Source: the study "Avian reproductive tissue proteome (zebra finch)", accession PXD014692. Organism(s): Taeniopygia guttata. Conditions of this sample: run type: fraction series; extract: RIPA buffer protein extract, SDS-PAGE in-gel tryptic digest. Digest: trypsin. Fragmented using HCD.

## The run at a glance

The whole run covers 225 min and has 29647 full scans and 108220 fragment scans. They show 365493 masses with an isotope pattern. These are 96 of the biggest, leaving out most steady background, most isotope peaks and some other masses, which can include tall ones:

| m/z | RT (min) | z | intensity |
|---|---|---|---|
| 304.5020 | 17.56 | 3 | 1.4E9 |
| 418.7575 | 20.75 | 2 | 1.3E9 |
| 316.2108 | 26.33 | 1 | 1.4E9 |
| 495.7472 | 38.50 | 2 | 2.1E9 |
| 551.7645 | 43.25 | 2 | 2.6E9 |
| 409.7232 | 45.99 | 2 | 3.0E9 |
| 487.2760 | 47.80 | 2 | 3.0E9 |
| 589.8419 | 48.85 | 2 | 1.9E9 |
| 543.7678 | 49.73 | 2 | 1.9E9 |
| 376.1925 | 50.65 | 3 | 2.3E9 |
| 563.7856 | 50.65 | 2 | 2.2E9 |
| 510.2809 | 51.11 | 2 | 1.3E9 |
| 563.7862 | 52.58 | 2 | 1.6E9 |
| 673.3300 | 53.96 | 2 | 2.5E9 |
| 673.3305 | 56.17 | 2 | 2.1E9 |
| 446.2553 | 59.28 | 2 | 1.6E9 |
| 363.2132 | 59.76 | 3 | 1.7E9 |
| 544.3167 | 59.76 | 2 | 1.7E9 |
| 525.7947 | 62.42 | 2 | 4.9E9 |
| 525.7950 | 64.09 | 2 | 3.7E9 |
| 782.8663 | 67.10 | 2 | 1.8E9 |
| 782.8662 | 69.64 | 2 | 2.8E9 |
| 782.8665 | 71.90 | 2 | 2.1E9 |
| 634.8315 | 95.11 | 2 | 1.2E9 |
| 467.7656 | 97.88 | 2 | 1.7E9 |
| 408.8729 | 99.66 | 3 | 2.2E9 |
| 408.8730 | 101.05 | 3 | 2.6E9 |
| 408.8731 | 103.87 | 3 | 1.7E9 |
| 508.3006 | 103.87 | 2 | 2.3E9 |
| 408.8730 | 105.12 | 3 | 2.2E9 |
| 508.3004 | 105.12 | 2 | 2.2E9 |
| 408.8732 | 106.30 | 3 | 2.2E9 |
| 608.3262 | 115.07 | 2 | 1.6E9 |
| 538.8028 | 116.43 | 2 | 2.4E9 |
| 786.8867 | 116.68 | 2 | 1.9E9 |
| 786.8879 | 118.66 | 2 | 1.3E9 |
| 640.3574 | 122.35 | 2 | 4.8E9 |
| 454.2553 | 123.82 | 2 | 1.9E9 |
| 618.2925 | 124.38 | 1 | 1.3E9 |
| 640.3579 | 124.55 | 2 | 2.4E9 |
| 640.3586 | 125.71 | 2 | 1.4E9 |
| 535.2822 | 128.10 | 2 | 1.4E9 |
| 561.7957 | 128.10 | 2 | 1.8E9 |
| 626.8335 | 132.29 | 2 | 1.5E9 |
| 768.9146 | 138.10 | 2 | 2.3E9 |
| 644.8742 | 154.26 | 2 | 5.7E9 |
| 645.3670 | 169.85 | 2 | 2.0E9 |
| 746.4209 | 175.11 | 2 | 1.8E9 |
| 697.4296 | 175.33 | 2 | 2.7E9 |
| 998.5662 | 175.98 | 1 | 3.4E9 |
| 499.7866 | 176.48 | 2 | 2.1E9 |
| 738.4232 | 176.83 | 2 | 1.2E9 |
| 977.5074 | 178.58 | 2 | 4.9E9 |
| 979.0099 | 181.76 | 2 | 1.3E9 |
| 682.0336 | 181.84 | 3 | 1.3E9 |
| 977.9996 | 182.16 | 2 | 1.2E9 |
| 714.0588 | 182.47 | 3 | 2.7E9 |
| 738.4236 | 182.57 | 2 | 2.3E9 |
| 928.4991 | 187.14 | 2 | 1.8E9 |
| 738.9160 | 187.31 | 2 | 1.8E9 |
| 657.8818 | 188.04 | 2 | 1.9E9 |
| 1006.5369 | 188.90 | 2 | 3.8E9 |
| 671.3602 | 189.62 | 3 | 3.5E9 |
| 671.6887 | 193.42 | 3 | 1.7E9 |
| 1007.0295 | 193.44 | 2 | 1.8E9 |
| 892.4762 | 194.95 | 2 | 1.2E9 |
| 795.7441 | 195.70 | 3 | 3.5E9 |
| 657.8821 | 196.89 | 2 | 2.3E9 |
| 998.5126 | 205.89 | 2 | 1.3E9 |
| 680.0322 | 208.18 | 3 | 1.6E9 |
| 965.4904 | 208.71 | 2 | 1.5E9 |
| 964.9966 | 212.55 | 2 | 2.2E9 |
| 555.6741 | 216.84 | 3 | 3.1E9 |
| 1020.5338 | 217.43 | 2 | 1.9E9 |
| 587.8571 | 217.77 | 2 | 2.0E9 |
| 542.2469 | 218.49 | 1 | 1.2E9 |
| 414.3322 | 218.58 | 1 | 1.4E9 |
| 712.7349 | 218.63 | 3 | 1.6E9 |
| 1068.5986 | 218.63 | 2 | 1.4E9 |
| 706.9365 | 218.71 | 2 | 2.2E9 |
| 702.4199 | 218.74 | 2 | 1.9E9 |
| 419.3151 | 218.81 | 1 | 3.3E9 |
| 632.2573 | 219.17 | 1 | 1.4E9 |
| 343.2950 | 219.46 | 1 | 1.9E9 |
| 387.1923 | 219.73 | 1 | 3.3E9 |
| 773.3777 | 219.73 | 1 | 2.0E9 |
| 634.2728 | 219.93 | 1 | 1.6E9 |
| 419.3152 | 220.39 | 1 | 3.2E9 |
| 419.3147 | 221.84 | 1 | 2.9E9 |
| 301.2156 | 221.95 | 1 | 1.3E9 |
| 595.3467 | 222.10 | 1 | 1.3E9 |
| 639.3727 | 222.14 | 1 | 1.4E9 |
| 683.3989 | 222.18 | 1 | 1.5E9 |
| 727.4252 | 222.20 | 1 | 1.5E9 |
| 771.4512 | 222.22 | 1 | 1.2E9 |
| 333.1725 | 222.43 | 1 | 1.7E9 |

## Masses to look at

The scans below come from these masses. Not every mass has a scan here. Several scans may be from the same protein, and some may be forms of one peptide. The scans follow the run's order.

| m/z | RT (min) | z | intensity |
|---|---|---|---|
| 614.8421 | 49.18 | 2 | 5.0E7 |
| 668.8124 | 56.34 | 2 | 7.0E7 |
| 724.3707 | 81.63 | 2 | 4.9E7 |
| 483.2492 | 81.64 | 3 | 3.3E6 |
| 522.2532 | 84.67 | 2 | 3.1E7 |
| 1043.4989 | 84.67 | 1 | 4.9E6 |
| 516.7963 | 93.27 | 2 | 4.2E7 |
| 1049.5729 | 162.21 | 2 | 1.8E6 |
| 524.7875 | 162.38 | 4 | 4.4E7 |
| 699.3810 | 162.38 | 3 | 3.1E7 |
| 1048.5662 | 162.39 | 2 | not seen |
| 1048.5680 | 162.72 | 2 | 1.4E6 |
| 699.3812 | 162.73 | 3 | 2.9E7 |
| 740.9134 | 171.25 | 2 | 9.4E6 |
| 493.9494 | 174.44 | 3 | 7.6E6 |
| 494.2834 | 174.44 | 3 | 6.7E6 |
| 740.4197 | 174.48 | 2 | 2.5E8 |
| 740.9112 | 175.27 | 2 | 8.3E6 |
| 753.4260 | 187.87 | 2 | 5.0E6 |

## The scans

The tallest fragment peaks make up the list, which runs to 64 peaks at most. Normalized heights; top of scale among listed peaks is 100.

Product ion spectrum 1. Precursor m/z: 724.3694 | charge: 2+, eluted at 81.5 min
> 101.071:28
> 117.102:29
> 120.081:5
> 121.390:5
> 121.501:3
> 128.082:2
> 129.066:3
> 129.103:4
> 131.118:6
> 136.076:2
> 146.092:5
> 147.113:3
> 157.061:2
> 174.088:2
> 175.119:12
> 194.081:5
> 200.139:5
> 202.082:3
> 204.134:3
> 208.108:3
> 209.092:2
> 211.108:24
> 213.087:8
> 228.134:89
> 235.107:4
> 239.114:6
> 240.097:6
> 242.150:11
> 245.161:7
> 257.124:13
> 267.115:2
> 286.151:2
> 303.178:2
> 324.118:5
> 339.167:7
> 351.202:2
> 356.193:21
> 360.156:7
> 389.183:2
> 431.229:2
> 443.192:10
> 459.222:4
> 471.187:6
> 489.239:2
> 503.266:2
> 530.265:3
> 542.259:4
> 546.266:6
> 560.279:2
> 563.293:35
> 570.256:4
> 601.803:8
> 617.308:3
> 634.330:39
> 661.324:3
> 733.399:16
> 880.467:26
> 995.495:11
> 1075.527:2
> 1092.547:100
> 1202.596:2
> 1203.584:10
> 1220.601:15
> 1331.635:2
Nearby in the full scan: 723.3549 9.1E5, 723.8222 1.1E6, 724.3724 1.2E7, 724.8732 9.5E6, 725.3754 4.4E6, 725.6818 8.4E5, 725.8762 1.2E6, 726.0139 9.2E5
ID: VQQPDFVAPYQR - 99%
Protein: Albumin (LOC751979, A0A674HGM4)
Annotation: 175.12 [y1 +R], 303.18 [y2 +Q], 563.29 [y4 +PY], 634.33 [y5 +A], 733.40 [y6 +V], 880.47 [y7 +F], 995.50 [y8 +D], 1092.55 [y9 +P], 1220.60 [y10 +Q], 228.13 [b2 +VQ], 356.19 [b3 +Q], 286.15 [y2-NH3], 546.27 [y4-NH3], 617.31 [y5-NH3], 1075.53 [y9-NH3], 1202.60 [y10-H2O], 1203.58 [y10-NH3], 601.80 [y10-H2O 2+], 1331.64 [y11-NH3], 211.11 [b2-NH3], 339.17 [b3-NH3], 200.14 [a2], 213.09 [internal PD], 257.12 [internal QQ], 360.16 [internal PDF], 389.18 [internal PYQ], 431.23 [internal VAPY], 459.22 [internal PDFV], 101.07 [Imm-Q], 120.08 [Imm-F], 136.08 [Imm-Y]

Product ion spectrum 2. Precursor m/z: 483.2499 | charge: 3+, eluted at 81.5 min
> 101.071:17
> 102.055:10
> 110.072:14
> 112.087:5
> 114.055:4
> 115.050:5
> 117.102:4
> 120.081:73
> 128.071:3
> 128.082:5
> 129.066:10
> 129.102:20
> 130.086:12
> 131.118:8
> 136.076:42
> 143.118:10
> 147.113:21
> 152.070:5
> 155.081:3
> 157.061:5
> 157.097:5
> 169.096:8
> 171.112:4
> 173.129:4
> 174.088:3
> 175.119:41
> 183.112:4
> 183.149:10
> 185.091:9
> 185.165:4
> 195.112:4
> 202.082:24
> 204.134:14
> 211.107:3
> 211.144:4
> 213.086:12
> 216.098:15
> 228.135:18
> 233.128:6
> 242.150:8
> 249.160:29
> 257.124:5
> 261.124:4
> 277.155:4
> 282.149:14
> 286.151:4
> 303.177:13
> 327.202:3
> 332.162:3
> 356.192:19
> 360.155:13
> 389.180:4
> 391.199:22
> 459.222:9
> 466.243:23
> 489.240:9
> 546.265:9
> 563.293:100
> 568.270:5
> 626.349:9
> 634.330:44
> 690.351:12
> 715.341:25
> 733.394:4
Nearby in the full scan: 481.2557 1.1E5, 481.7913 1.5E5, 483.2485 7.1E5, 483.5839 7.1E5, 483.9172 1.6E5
Same neutral mass as scan 1, in a different charge state and at about the same time. The peaks in common include scan 1's b2, b3, y1, y2, y4, y5 and y6.
ID: VQQPDFVAPYQR - 99%
Protein: Albumin (LOC751979, A0A674HGM4)
Annotation: 175.12 [y1 +R], 303.18 [y2 +Q], 466.24 [y3 +Y], 563.29 [y4 +P], 282.15 [y4 2+], 634.33 [y5 +A], 733.39 [y6 +V], 228.14 [b2 +VQ], 356.19 [b3 +Q], 568.27 [b5 +PD], 715.34 [b6 +F], 286.15 [y2-NH3], 546.27 [y4-NH3], 489.24 [y8-H2O 2+], 211.11 [b2-NH3], 143.12 [internal VA-CO], 169.10 [internal AP], 171.11 [internal VA], 185.09 [internal PD-CO], 213.09 [internal PD], 233.13 [internal PY-CO], 257.12 [internal QQ], 261.12 [internal PY], 332.16 [internal APY], 360.16 [internal PDF], 389.18 [internal PYQ], 459.22 [internal PDFV], 101.07 [Imm-Q], 112.09 [Imm-R-NH3], 120.08 [Imm-F], 136.08 [Imm-Y]

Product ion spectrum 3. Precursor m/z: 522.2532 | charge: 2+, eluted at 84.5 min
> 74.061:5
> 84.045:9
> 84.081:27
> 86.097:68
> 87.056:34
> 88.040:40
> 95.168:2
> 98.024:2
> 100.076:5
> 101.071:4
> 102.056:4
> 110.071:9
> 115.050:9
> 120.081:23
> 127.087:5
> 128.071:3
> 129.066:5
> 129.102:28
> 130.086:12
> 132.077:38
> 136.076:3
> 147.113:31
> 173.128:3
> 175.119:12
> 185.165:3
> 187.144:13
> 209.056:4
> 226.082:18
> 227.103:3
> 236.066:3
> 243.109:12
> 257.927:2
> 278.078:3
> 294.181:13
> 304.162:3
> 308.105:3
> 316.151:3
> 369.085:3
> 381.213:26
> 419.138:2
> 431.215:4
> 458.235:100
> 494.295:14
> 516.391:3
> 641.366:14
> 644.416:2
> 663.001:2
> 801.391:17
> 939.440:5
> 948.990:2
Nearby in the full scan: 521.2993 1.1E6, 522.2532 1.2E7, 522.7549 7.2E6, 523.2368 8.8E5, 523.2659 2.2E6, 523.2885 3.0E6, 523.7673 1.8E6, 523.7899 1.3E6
ID: NQC[+57.0215]FLSFK - 99%
Protein: Albumin (LOC751979, A0A674HGM4)
Annotation: 147.11 [y1 +K], 294.18 [y2 +F], 381.21 [y3 +S], 494.30 [y4 +L], 641.37 [y5 +F], 801.39 [y6 +C[+57.0215]], 243.11 [b2 +NQ], 129.10 [y1-H2O], 130.09 [y1-NH3], 226.08 [b2-NH3], 87.06 [a1], 308.11 [internal C[+57.0215]F], 84.05 [Imm-Q-NH3], 84.08 [Imm-K-NH3], 86.10 [Imm-L/I], 101.07 [Imm-Q], 120.08 [Imm-F]

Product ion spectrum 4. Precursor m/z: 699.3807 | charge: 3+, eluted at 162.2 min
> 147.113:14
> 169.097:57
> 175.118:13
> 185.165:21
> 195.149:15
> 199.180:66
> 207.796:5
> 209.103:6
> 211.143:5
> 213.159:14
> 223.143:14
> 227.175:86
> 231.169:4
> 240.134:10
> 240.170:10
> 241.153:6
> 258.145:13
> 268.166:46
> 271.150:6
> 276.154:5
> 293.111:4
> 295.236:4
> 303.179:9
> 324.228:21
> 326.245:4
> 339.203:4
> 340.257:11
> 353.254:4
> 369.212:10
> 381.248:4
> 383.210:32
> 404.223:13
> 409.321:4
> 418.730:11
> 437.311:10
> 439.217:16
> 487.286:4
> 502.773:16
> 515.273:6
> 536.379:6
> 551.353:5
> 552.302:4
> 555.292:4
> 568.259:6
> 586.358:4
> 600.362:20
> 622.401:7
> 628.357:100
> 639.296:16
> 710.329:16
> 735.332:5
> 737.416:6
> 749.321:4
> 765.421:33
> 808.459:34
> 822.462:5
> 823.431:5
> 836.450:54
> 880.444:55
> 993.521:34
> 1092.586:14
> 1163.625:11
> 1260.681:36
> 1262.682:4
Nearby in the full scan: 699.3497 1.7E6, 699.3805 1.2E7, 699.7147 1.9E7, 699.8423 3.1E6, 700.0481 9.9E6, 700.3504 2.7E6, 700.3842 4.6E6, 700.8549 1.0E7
ID: RNPFLHAPAVLGLAAEYEK - 99%
Protein: Albumin (LOC751979, A0A674HGM4)
Annotation: 147.11 [y1 +K], 276.15 [y2 +E], 439.22 [y3 +Y], 568.26 [y4 +E], 639.30 [y5 +A], 710.33 [y6 +A], 880.44 [y8 +GL], 993.52 [y9 +L], 1092.59 [y10 +V], 1163.63 [y11 +A], 1260.68 [y12 +P], 271.15 [b2 +RN], 515.27 [b4 +PF], 628.36 [b5 +L], 765.42 [b6 +H], 383.21 [b6 2+], 836.45 [b7 +A], 418.73 [b7 2+], 502.77 [b9 2+ +PA], 552.30 [b10 2+ +V], 258.15 [y2-H2O], 600.36 [a5], 737.42 [a6], 808.46 [a7], 169.10 [internal AP], 185.17 [internal VL-CO], 209.10 [internal HA], 213.16 [internal VL], 240.13 [internal APA], 268.17 [internal PAV], 293.11 [internal EY], 339.20 [internal APAV], 381.25 [internal PAVL], 551.35 [internal PAVLGL]

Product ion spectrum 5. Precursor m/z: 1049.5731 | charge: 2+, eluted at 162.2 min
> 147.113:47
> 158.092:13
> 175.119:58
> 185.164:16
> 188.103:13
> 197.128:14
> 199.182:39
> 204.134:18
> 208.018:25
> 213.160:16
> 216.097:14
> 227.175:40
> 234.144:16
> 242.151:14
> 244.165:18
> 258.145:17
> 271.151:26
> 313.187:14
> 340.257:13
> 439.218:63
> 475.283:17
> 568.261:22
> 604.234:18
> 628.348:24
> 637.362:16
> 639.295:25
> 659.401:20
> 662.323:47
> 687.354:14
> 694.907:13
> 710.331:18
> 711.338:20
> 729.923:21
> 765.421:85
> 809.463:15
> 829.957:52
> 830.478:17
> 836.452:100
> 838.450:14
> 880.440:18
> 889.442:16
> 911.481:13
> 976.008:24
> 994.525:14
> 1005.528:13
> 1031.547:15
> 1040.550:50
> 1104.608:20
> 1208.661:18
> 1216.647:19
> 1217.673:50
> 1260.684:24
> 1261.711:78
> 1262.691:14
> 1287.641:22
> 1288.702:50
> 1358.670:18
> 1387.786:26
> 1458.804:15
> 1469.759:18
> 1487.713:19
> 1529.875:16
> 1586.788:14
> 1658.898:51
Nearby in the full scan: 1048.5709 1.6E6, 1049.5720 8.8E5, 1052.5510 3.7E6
ID: RN[+0.9840]PFLHAPAVLGLAAEYEK with an M+1 precursor - 90%
Protein: Albumin (LOC751979, A0A674HGM4)
Annotation: 147.11 [y1 +K], 439.22 [y3 +YE], 568.26 [y4 +E], 639.30 [y5 +A], 710.33 [y6 +A], 880.44 [y8 +GL], 1260.68 [y12], 1005.53 [b9], 1104.61 [b10 +V], 1217.67 [b11 +L], 1387.79 [b13 +GL], 1458.80 [b14 +A], 729.92 [b14 2+], 1529.88 [b15 +A], 765.42 [b15 2+], 1658.90 [b16 +E], 829.96 [b16 2+], 911.48 [b17 2+ +Y], 976.01 [b18 2+ +E], 258.15 [y2-H2O], 1040.55 [p-NH3 2+], 242.15 [internal GLA], 313.19 [internal GLAA], 711.34 [y6 isotope]

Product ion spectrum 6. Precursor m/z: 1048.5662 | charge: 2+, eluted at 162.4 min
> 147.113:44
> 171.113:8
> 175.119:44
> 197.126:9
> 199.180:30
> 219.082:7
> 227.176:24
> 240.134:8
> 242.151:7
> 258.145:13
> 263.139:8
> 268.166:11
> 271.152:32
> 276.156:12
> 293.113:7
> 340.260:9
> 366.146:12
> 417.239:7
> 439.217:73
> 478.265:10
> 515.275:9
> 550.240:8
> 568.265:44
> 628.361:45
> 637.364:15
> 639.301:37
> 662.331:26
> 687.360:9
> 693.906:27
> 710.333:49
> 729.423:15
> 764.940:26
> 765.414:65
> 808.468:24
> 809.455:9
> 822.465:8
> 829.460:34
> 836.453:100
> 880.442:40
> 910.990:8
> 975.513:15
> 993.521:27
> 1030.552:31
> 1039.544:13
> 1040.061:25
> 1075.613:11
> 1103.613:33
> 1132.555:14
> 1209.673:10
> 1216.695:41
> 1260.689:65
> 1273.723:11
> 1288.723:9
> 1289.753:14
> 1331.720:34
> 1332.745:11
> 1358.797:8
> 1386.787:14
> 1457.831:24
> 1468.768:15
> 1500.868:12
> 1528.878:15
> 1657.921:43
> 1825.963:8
The same neutral mass as scan 4, in a different charge state and at about the same time. Shared peaks include scan 4's y2, y3, y4, y5, y6, y8, y9 and y12.
ID: RNPFLHAPAVLGLAAEYEK - 99%
Protein: Albumin (LOC751979, A0A674HGM4)
Annotation: 147.11 [y1 +K], 276.16 [y2 +E], 439.22 [y3 +Y], 568.27 [y4 +E], 639.30 [y5 +A], 710.33 [y6 +A], 880.44 [y8 +GL], 993.52 [y9 +L], 1260.69 [y12 +PAV], 1331.72 [y13 +A], 1468.77 [y14 +H], 1825.96 [y17 +PFL], 271.15 [b2 +RN], 515.28 [b4 +PF], 628.36 [b5 +L], 765.41 [b6 +H], 836.45 [b7 +A], 1103.61 [b10 +PAV], 1216.70 [b11 +L], 1273.72 [b12 +G], 637.36 [b12 2+], 1386.79 [b13 +L], 693.91 [b13 2+], 1457.83 [b14 +A], 729.42 [b14 2+], 1528.88 [b15 +A], 764.94 [b15 2+], 1657.92 [b16 +E], 829.46 [b16 2+], 910.99 [b17 2+ +Y], 975.51 [b18 2+ +E], 258.15 [y2-H2O], 550.24 [y4-H2O], 1075.61 [a10], 1358.80 [a13], 1039.54 [p-H2O 2+], 1040.06 [p-NH3 2+], 171.11 [internal AV], 240.13 [internal APA], 242.15 [internal GLA], 268.17 [internal PAV], 293.11 [internal EY]

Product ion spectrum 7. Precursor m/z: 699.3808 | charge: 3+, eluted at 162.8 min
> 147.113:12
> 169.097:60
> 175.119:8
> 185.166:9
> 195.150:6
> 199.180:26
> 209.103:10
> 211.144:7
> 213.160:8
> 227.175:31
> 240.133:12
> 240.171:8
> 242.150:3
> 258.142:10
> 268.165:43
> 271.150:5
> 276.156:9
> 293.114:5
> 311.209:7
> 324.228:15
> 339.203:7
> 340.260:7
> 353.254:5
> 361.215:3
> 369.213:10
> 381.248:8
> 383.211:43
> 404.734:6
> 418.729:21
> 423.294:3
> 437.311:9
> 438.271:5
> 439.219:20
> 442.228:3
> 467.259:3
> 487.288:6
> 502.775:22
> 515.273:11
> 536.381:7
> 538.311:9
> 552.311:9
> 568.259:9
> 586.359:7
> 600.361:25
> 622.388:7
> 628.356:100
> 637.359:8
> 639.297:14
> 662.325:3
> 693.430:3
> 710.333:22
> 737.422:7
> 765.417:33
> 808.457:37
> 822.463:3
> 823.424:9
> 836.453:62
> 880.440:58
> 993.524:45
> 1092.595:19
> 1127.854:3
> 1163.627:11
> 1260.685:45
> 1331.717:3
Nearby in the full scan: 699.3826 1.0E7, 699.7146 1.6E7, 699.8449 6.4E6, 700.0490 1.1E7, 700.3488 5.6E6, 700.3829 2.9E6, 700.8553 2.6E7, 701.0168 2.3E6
The same precursor as scan 4. Recurring here: that scan's y4, y5, y6, y8, y9, y10, y11 and y12.
ID: RNPFLHAPAVLGLAAEYEK - 99%
Protein: Albumin (LOC751979, A0A674HGM4)
Annotation: 147.11 [y1 +K], 276.16 [y2 +E], 439.22 [y3 +Y], 568.26 [y4 +E], 639.30 [y5 +A], 710.33 [y6 +A], 823.42 [y7 +L], 880.44 [y8 +G], 993.52 [y9 +L], 1092.60 [y10 +V], 1163.63 [y11 +A], 1260.69 [y12 +P], 1331.72 [y13 +A], 271.15 [b2 +RN], 515.27 [b4 +PF], 258.14 [b4 2+], 628.36 [b5 +L], 765.42 [b6 +H], 383.21 [b6 2+], 836.45 [b7 +A], 418.73 [b7 2+], 467.26 [b8 2+ +P], 502.78 [b9 2+ +A], 552.31 [b10 2+ +V], 637.36 [b12 2+ +LG], 600.36 [a5], 737.42 [a6], 808.46 [a7], 169.10 [internal AP], 185.17 [internal VL-CO], 209.10 [internal HA], 213.16 [internal VL], 240.13 [internal APA], 242.15 [internal GLA], 268.17 [internal PAV], 293.11 [internal EY], 339.20 [internal APAV], 381.25 [internal PAVL], 438.27 [internal PAVLG]

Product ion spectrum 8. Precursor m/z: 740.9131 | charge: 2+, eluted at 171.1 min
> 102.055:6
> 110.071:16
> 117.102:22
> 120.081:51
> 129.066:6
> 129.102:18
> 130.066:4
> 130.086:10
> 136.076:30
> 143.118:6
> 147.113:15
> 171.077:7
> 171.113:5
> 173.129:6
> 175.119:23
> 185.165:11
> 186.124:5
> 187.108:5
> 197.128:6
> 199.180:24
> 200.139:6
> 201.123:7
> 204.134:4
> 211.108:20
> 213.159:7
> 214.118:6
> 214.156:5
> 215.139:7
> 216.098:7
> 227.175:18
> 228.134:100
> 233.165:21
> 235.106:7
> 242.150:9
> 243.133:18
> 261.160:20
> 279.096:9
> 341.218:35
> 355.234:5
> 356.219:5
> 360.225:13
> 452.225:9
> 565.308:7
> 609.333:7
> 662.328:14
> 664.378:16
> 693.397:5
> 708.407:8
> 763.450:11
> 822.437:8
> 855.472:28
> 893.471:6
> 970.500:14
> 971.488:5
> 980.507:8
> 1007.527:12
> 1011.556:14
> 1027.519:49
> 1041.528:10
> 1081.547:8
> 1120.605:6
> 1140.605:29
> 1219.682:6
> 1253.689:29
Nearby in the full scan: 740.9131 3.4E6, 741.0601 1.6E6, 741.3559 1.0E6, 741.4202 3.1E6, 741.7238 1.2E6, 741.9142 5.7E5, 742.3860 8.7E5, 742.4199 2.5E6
ID: VQLLGN[+0.9840]FVYTVAR - 99%
Protein: Albumin (LOC751979, A0A674HGM4)
Annotation: 175.12 [y1 +R], 609.33 [y5], 708.41 [y6 +V], 855.47 [y7 +F], 970.50 [y8 +N[+0.9840]], 1027.52 [y9 +G], 1140.61 [y10 +L], 1253.69 [y11 +L], 228.13 [b2 +VQ], 341.22 [b3 +L], 211.11 [b2-NH3], 200.14 [a2], 143.12 [internal LG-CO], 171.11 [internal LG], 173.13 [internal TV-CO], 199.18 [internal LL-CO], 201.12 [internal TV], 214.16 [internal QL-CO], 227.18 [internal LL], 242.15 [internal QL], 355.23 [internal QLL], 120.08 [Imm-F], 136.08 [Imm-Y]

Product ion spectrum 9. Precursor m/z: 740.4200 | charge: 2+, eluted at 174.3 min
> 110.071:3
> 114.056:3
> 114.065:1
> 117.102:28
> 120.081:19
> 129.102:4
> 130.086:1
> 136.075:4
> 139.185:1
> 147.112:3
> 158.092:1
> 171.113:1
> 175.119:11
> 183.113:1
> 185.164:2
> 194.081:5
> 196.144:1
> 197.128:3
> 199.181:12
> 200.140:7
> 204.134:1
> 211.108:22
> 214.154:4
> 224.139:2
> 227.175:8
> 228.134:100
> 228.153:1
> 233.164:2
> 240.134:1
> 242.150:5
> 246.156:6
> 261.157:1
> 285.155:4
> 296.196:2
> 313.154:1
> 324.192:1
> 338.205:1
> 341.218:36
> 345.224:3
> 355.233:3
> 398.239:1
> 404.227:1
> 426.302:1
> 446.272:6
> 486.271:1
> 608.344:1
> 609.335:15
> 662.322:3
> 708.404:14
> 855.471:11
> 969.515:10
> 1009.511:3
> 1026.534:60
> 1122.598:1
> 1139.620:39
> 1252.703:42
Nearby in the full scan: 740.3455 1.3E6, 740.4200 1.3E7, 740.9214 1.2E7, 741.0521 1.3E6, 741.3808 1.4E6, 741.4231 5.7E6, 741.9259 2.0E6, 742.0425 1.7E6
Relative to scan 8, the neutral mass is about 0.99 Da lighter. Shared peaks include that scan's b2, b3, y1, y5, y6 and y7. Shifted by that mass: scan 8's y8 to 969.52, y9 to 1026.53, y10 to 1139.62, y11 to 1252.70.
ID: VQLLGNFVYTVAR - 99%
Protein: Albumin (LOC751979, A0A674HGM4)
Annotation: 175.12 [y1 +R], 246.16 [y2 +A], 345.22 [y3 +V], 446.27 [y4 +T], 609.34 [y5 +Y], 708.40 [y6 +V], 855.47 [y7 +F], 969.52 [y8 +N], 1026.53 [y9 +G], 1139.62 [y10 +L], 1252.70 [y11 +L], 228.13 [b2 +VQ], 341.22 [b3 +L], 158.09 [y1-NH3], 1009.51 [y9-NH3], 1122.60 [y10-NH3], 211.11 [b2-NH3], 324.19 [b3-NH3], 608.34 [b6-NH3], 200.14 [a2], 171.11 [internal LG], 199.18 [internal LL-CO], 214.15 [internal QL-CO], 227.18 [internal LL], 242.15 [internal QL], 285.16 [internal LGN], 355.23 [internal QLL], 398.24 [internal LLGN], 120.08 [Imm-F], 136.08 [Imm-Y]

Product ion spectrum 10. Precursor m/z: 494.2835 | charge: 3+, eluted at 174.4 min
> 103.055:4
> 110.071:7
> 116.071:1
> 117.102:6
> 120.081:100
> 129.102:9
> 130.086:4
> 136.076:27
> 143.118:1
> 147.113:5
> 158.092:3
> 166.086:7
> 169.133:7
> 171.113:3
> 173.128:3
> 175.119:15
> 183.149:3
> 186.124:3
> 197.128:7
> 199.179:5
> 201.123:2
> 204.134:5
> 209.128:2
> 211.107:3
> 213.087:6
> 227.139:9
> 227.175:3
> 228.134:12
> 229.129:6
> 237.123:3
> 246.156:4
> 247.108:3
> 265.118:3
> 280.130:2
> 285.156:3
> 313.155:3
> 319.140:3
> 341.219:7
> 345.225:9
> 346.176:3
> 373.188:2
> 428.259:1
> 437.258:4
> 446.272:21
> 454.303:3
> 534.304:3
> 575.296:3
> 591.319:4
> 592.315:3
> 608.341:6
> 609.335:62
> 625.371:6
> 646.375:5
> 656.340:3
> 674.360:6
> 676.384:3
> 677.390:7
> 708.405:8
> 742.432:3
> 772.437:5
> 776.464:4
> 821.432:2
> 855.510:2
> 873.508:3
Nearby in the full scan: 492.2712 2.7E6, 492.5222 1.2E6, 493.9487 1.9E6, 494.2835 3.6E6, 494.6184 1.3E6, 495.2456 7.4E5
ID: VQLLGNFVYTVAR with an M+1 precursor - 99%
Protein: Albumin (LOC751979, A0A674HGM4)
Annotation: 175.12 [y1 +R], 246.16 [y2 +A], 345.23 [y3 +V], 446.27 [y4 +T], 609.34 [y5 +Y], 708.41 [y6 +V], 228.13 [b2 +VQ], 341.22 [b3 +L], 454.30 [b4 +L], 625.37 [b6 +GN], 772.44 [b7 +F], 158.09 [y1-NH3], 229.13 [y2-NH3], 428.26 [y4-H2O], 591.32 [y5-H2O], 592.32 [y5-NH3], 211.11 [b2-NH3], 608.34 [b6-NH3], 143.12 [internal LG-CO], 171.11 [internal LG], 173.13 [internal TV-CO], 199.18 [internal LL-CO], 201.12 [internal TV], 227.18 [internal LL], 237.12 [internal YT-CO], 247.11 [internal YT-H2O], 265.12 [internal YT], 285.16 [internal LGN], 319.14 [internal GNF], 120.08 [Imm-F], 136.08 [Imm-Y]

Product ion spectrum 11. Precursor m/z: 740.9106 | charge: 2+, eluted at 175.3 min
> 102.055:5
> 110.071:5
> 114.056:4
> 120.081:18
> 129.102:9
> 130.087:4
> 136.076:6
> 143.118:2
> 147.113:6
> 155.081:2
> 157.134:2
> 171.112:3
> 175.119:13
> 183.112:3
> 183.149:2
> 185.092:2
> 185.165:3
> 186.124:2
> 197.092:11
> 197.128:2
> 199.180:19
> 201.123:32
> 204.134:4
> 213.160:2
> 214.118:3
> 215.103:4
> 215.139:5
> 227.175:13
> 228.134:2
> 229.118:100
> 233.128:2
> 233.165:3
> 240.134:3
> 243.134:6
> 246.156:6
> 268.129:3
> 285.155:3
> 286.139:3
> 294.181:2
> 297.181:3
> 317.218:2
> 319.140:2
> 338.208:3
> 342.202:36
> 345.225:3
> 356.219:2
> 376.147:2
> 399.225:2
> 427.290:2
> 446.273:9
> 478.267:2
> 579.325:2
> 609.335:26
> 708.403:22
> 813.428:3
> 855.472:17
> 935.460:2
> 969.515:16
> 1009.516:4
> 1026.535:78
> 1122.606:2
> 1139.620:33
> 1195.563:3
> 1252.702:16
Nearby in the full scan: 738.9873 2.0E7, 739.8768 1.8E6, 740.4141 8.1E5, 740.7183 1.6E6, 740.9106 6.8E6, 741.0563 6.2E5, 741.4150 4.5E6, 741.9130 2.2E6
The same precursor as scan 8, but 4 min later. A modification may sit on another residue here, which would move the fragments between the two sites. The peaks in common include that scan's y1, y5, y6 and y7.
ID: VQ[+0.9840]LLGNFVYTVAR - 98%
Protein: Albumin (LOC751979, A0A674HGM4)
Annotation: 175.12 [y1 +R], 246.16 [y2 +A], 345.23 [y3 +V], 446.27 [y4 +T], 609.34 [y5 +Y], 708.40 [y6 +V], 855.47 [y7 +F], 969.52 [y8 +N], 1026.54 [y9 +G], 1139.62 [y10 +L], 1252.70 [y11 +L], 229.12 [b2 +VQ[+0.9840]], 342.20 [b3 +L], 1009.52 [y9-NH3], 201.12 [a2], 143.12 [internal LG-CO], 171.11 [internal LG], 199.18 [internal LL-CO], 215.14 [internal Q[+0.9840]L-CO], 227.18 [internal LL], 243.13 [internal Q[+0.9840]L], 285.16 [internal LGN], 319.14 [internal GNF], 356.22 [internal Q[+0.9840]LL], 120.08 [Imm-F], 136.08 [Imm-Y]

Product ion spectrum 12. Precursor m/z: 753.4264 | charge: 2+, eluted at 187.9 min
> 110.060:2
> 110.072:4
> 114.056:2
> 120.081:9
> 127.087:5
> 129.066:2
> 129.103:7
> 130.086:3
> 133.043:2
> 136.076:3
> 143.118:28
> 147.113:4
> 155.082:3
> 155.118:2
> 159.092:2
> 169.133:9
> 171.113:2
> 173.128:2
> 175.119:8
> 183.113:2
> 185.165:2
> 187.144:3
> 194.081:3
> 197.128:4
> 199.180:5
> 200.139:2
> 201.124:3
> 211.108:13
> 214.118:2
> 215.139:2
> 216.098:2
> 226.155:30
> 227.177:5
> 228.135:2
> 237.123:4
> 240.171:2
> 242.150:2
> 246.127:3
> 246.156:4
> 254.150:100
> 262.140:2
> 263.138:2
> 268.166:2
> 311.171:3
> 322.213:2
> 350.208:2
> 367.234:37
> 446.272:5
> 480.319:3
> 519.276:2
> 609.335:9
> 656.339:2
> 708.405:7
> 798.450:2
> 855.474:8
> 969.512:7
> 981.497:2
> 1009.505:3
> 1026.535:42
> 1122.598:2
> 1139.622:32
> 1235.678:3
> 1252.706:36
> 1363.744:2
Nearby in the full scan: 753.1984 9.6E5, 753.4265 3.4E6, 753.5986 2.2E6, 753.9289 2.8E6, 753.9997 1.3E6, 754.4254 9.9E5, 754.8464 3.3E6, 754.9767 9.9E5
Relative to scan 9, the neutral mass is about 26.01 Da heavier. Shared peaks include that scan's y4, y5, y6, y7, y8, y9, y10 and y11. Moved by the same mass: that scan's b2 to 254.15, b3 to 367.23.
ID: [+26.0157]-VQLLGNFVYTVAR - 80%; or another sequence or form - 20%
Protein: Albumin (LOC751979, A0A674HGM4), if the peptide is right
Annotation: 175.12 [y1 +R], 246.16 [y2 +A], 446.27 [y4 +TV], 609.34 [y5 +Y], 708.41 [y6 +V], 855.47 [y7 +F], 969.51 [y8 +N], 1026.54 [y9 +G], 1139.62 [y10 +L], 1252.71 [y11 +L], 254.15 [b2 +[+26.0157]-VQ], 367.23 [b3 +L], 480.32 [b4 +L], 798.45 [b7 +GNF], 1009.51 [y9-NH3], 1122.60 [y10-NH3], 1235.68 [y11-NH3], 1363.74 [y12-NH3], 237.12 [b2-NH3], 350.21 [b3-NH3], 226.16 [a2], 143.12 [internal LG-CO], 171.11 [internal LG], 173.13 [internal TV-CO], 183.11 [internal TV-H2O], 199.18 [internal LL-CO], 201.12 [internal TV], 227.18 [internal LL], 242.15 [internal QL], 263.14 [internal VY], 120.08 [Imm-F], 136.08 [Imm-Y]

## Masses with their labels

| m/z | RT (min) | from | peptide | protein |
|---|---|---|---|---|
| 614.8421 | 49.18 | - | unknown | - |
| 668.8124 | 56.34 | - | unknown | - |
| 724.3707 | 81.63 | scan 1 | VQQPDFVAPYQR | Albumin (A0A674HGM4) |
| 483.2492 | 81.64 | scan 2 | VQQPDFVAPYQR | Albumin (A0A674HGM4) |
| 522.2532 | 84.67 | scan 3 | NQC[+57.0215]FLSFK | Albumin (A0A674HGM4) |
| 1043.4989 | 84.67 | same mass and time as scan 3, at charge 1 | NQC[+57.0215]FLSFK | Albumin (A0A674HGM4) |
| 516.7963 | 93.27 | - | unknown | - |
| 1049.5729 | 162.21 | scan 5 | RN[+0.9840]PFLHAPAVLGLAAEYEK with an M+1 precursor | Albumin (A0A674HGM4) |
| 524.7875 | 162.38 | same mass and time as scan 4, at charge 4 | RNPFLHAPAVLGLAAEYEK | Albumin (A0A674HGM4) |
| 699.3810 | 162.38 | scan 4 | RNPFLHAPAVLGLAAEYEK | Albumin (A0A674HGM4) |
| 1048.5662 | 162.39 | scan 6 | RNPFLHAPAVLGLAAEYEK | Albumin (A0A674HGM4) |
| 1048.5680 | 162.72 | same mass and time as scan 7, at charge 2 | RNPFLHAPAVLGLAAEYEK | Albumin (A0A674HGM4) |
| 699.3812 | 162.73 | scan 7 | RNPFLHAPAVLGLAAEYEK | Albumin (A0A674HGM4) |
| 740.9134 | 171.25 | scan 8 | VQLLGN[+0.9840]FVYTVAR | Albumin (A0A674HGM4) |
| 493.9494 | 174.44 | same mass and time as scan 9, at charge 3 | VQLLGNFVYTVAR | Albumin (A0A674HGM4) |
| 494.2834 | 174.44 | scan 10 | VQLLGNFVYTVAR with an M+1 precursor | Albumin (A0A674HGM4) |
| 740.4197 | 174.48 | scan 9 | VQLLGNFVYTVAR | Albumin (A0A674HGM4) |
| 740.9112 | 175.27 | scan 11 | VQ[+0.9840]LLGNFVYTVAR | Albumin (A0A674HGM4) |
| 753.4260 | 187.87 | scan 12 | [+26.0157]-VQLLGNFVYTVAR (uncertain) | Albumin (A0A674HGM4), if the peptide is right |

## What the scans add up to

- Scans 1, 2, 3, 4, 5, 6, 7, 8, 9, 10 and 11: 4 peptides of Albumin (LOC751979, A0A674HGM4). These scans cover residues 126-145 and 160-191 of its 615 residues. Scan 12 may belong here too.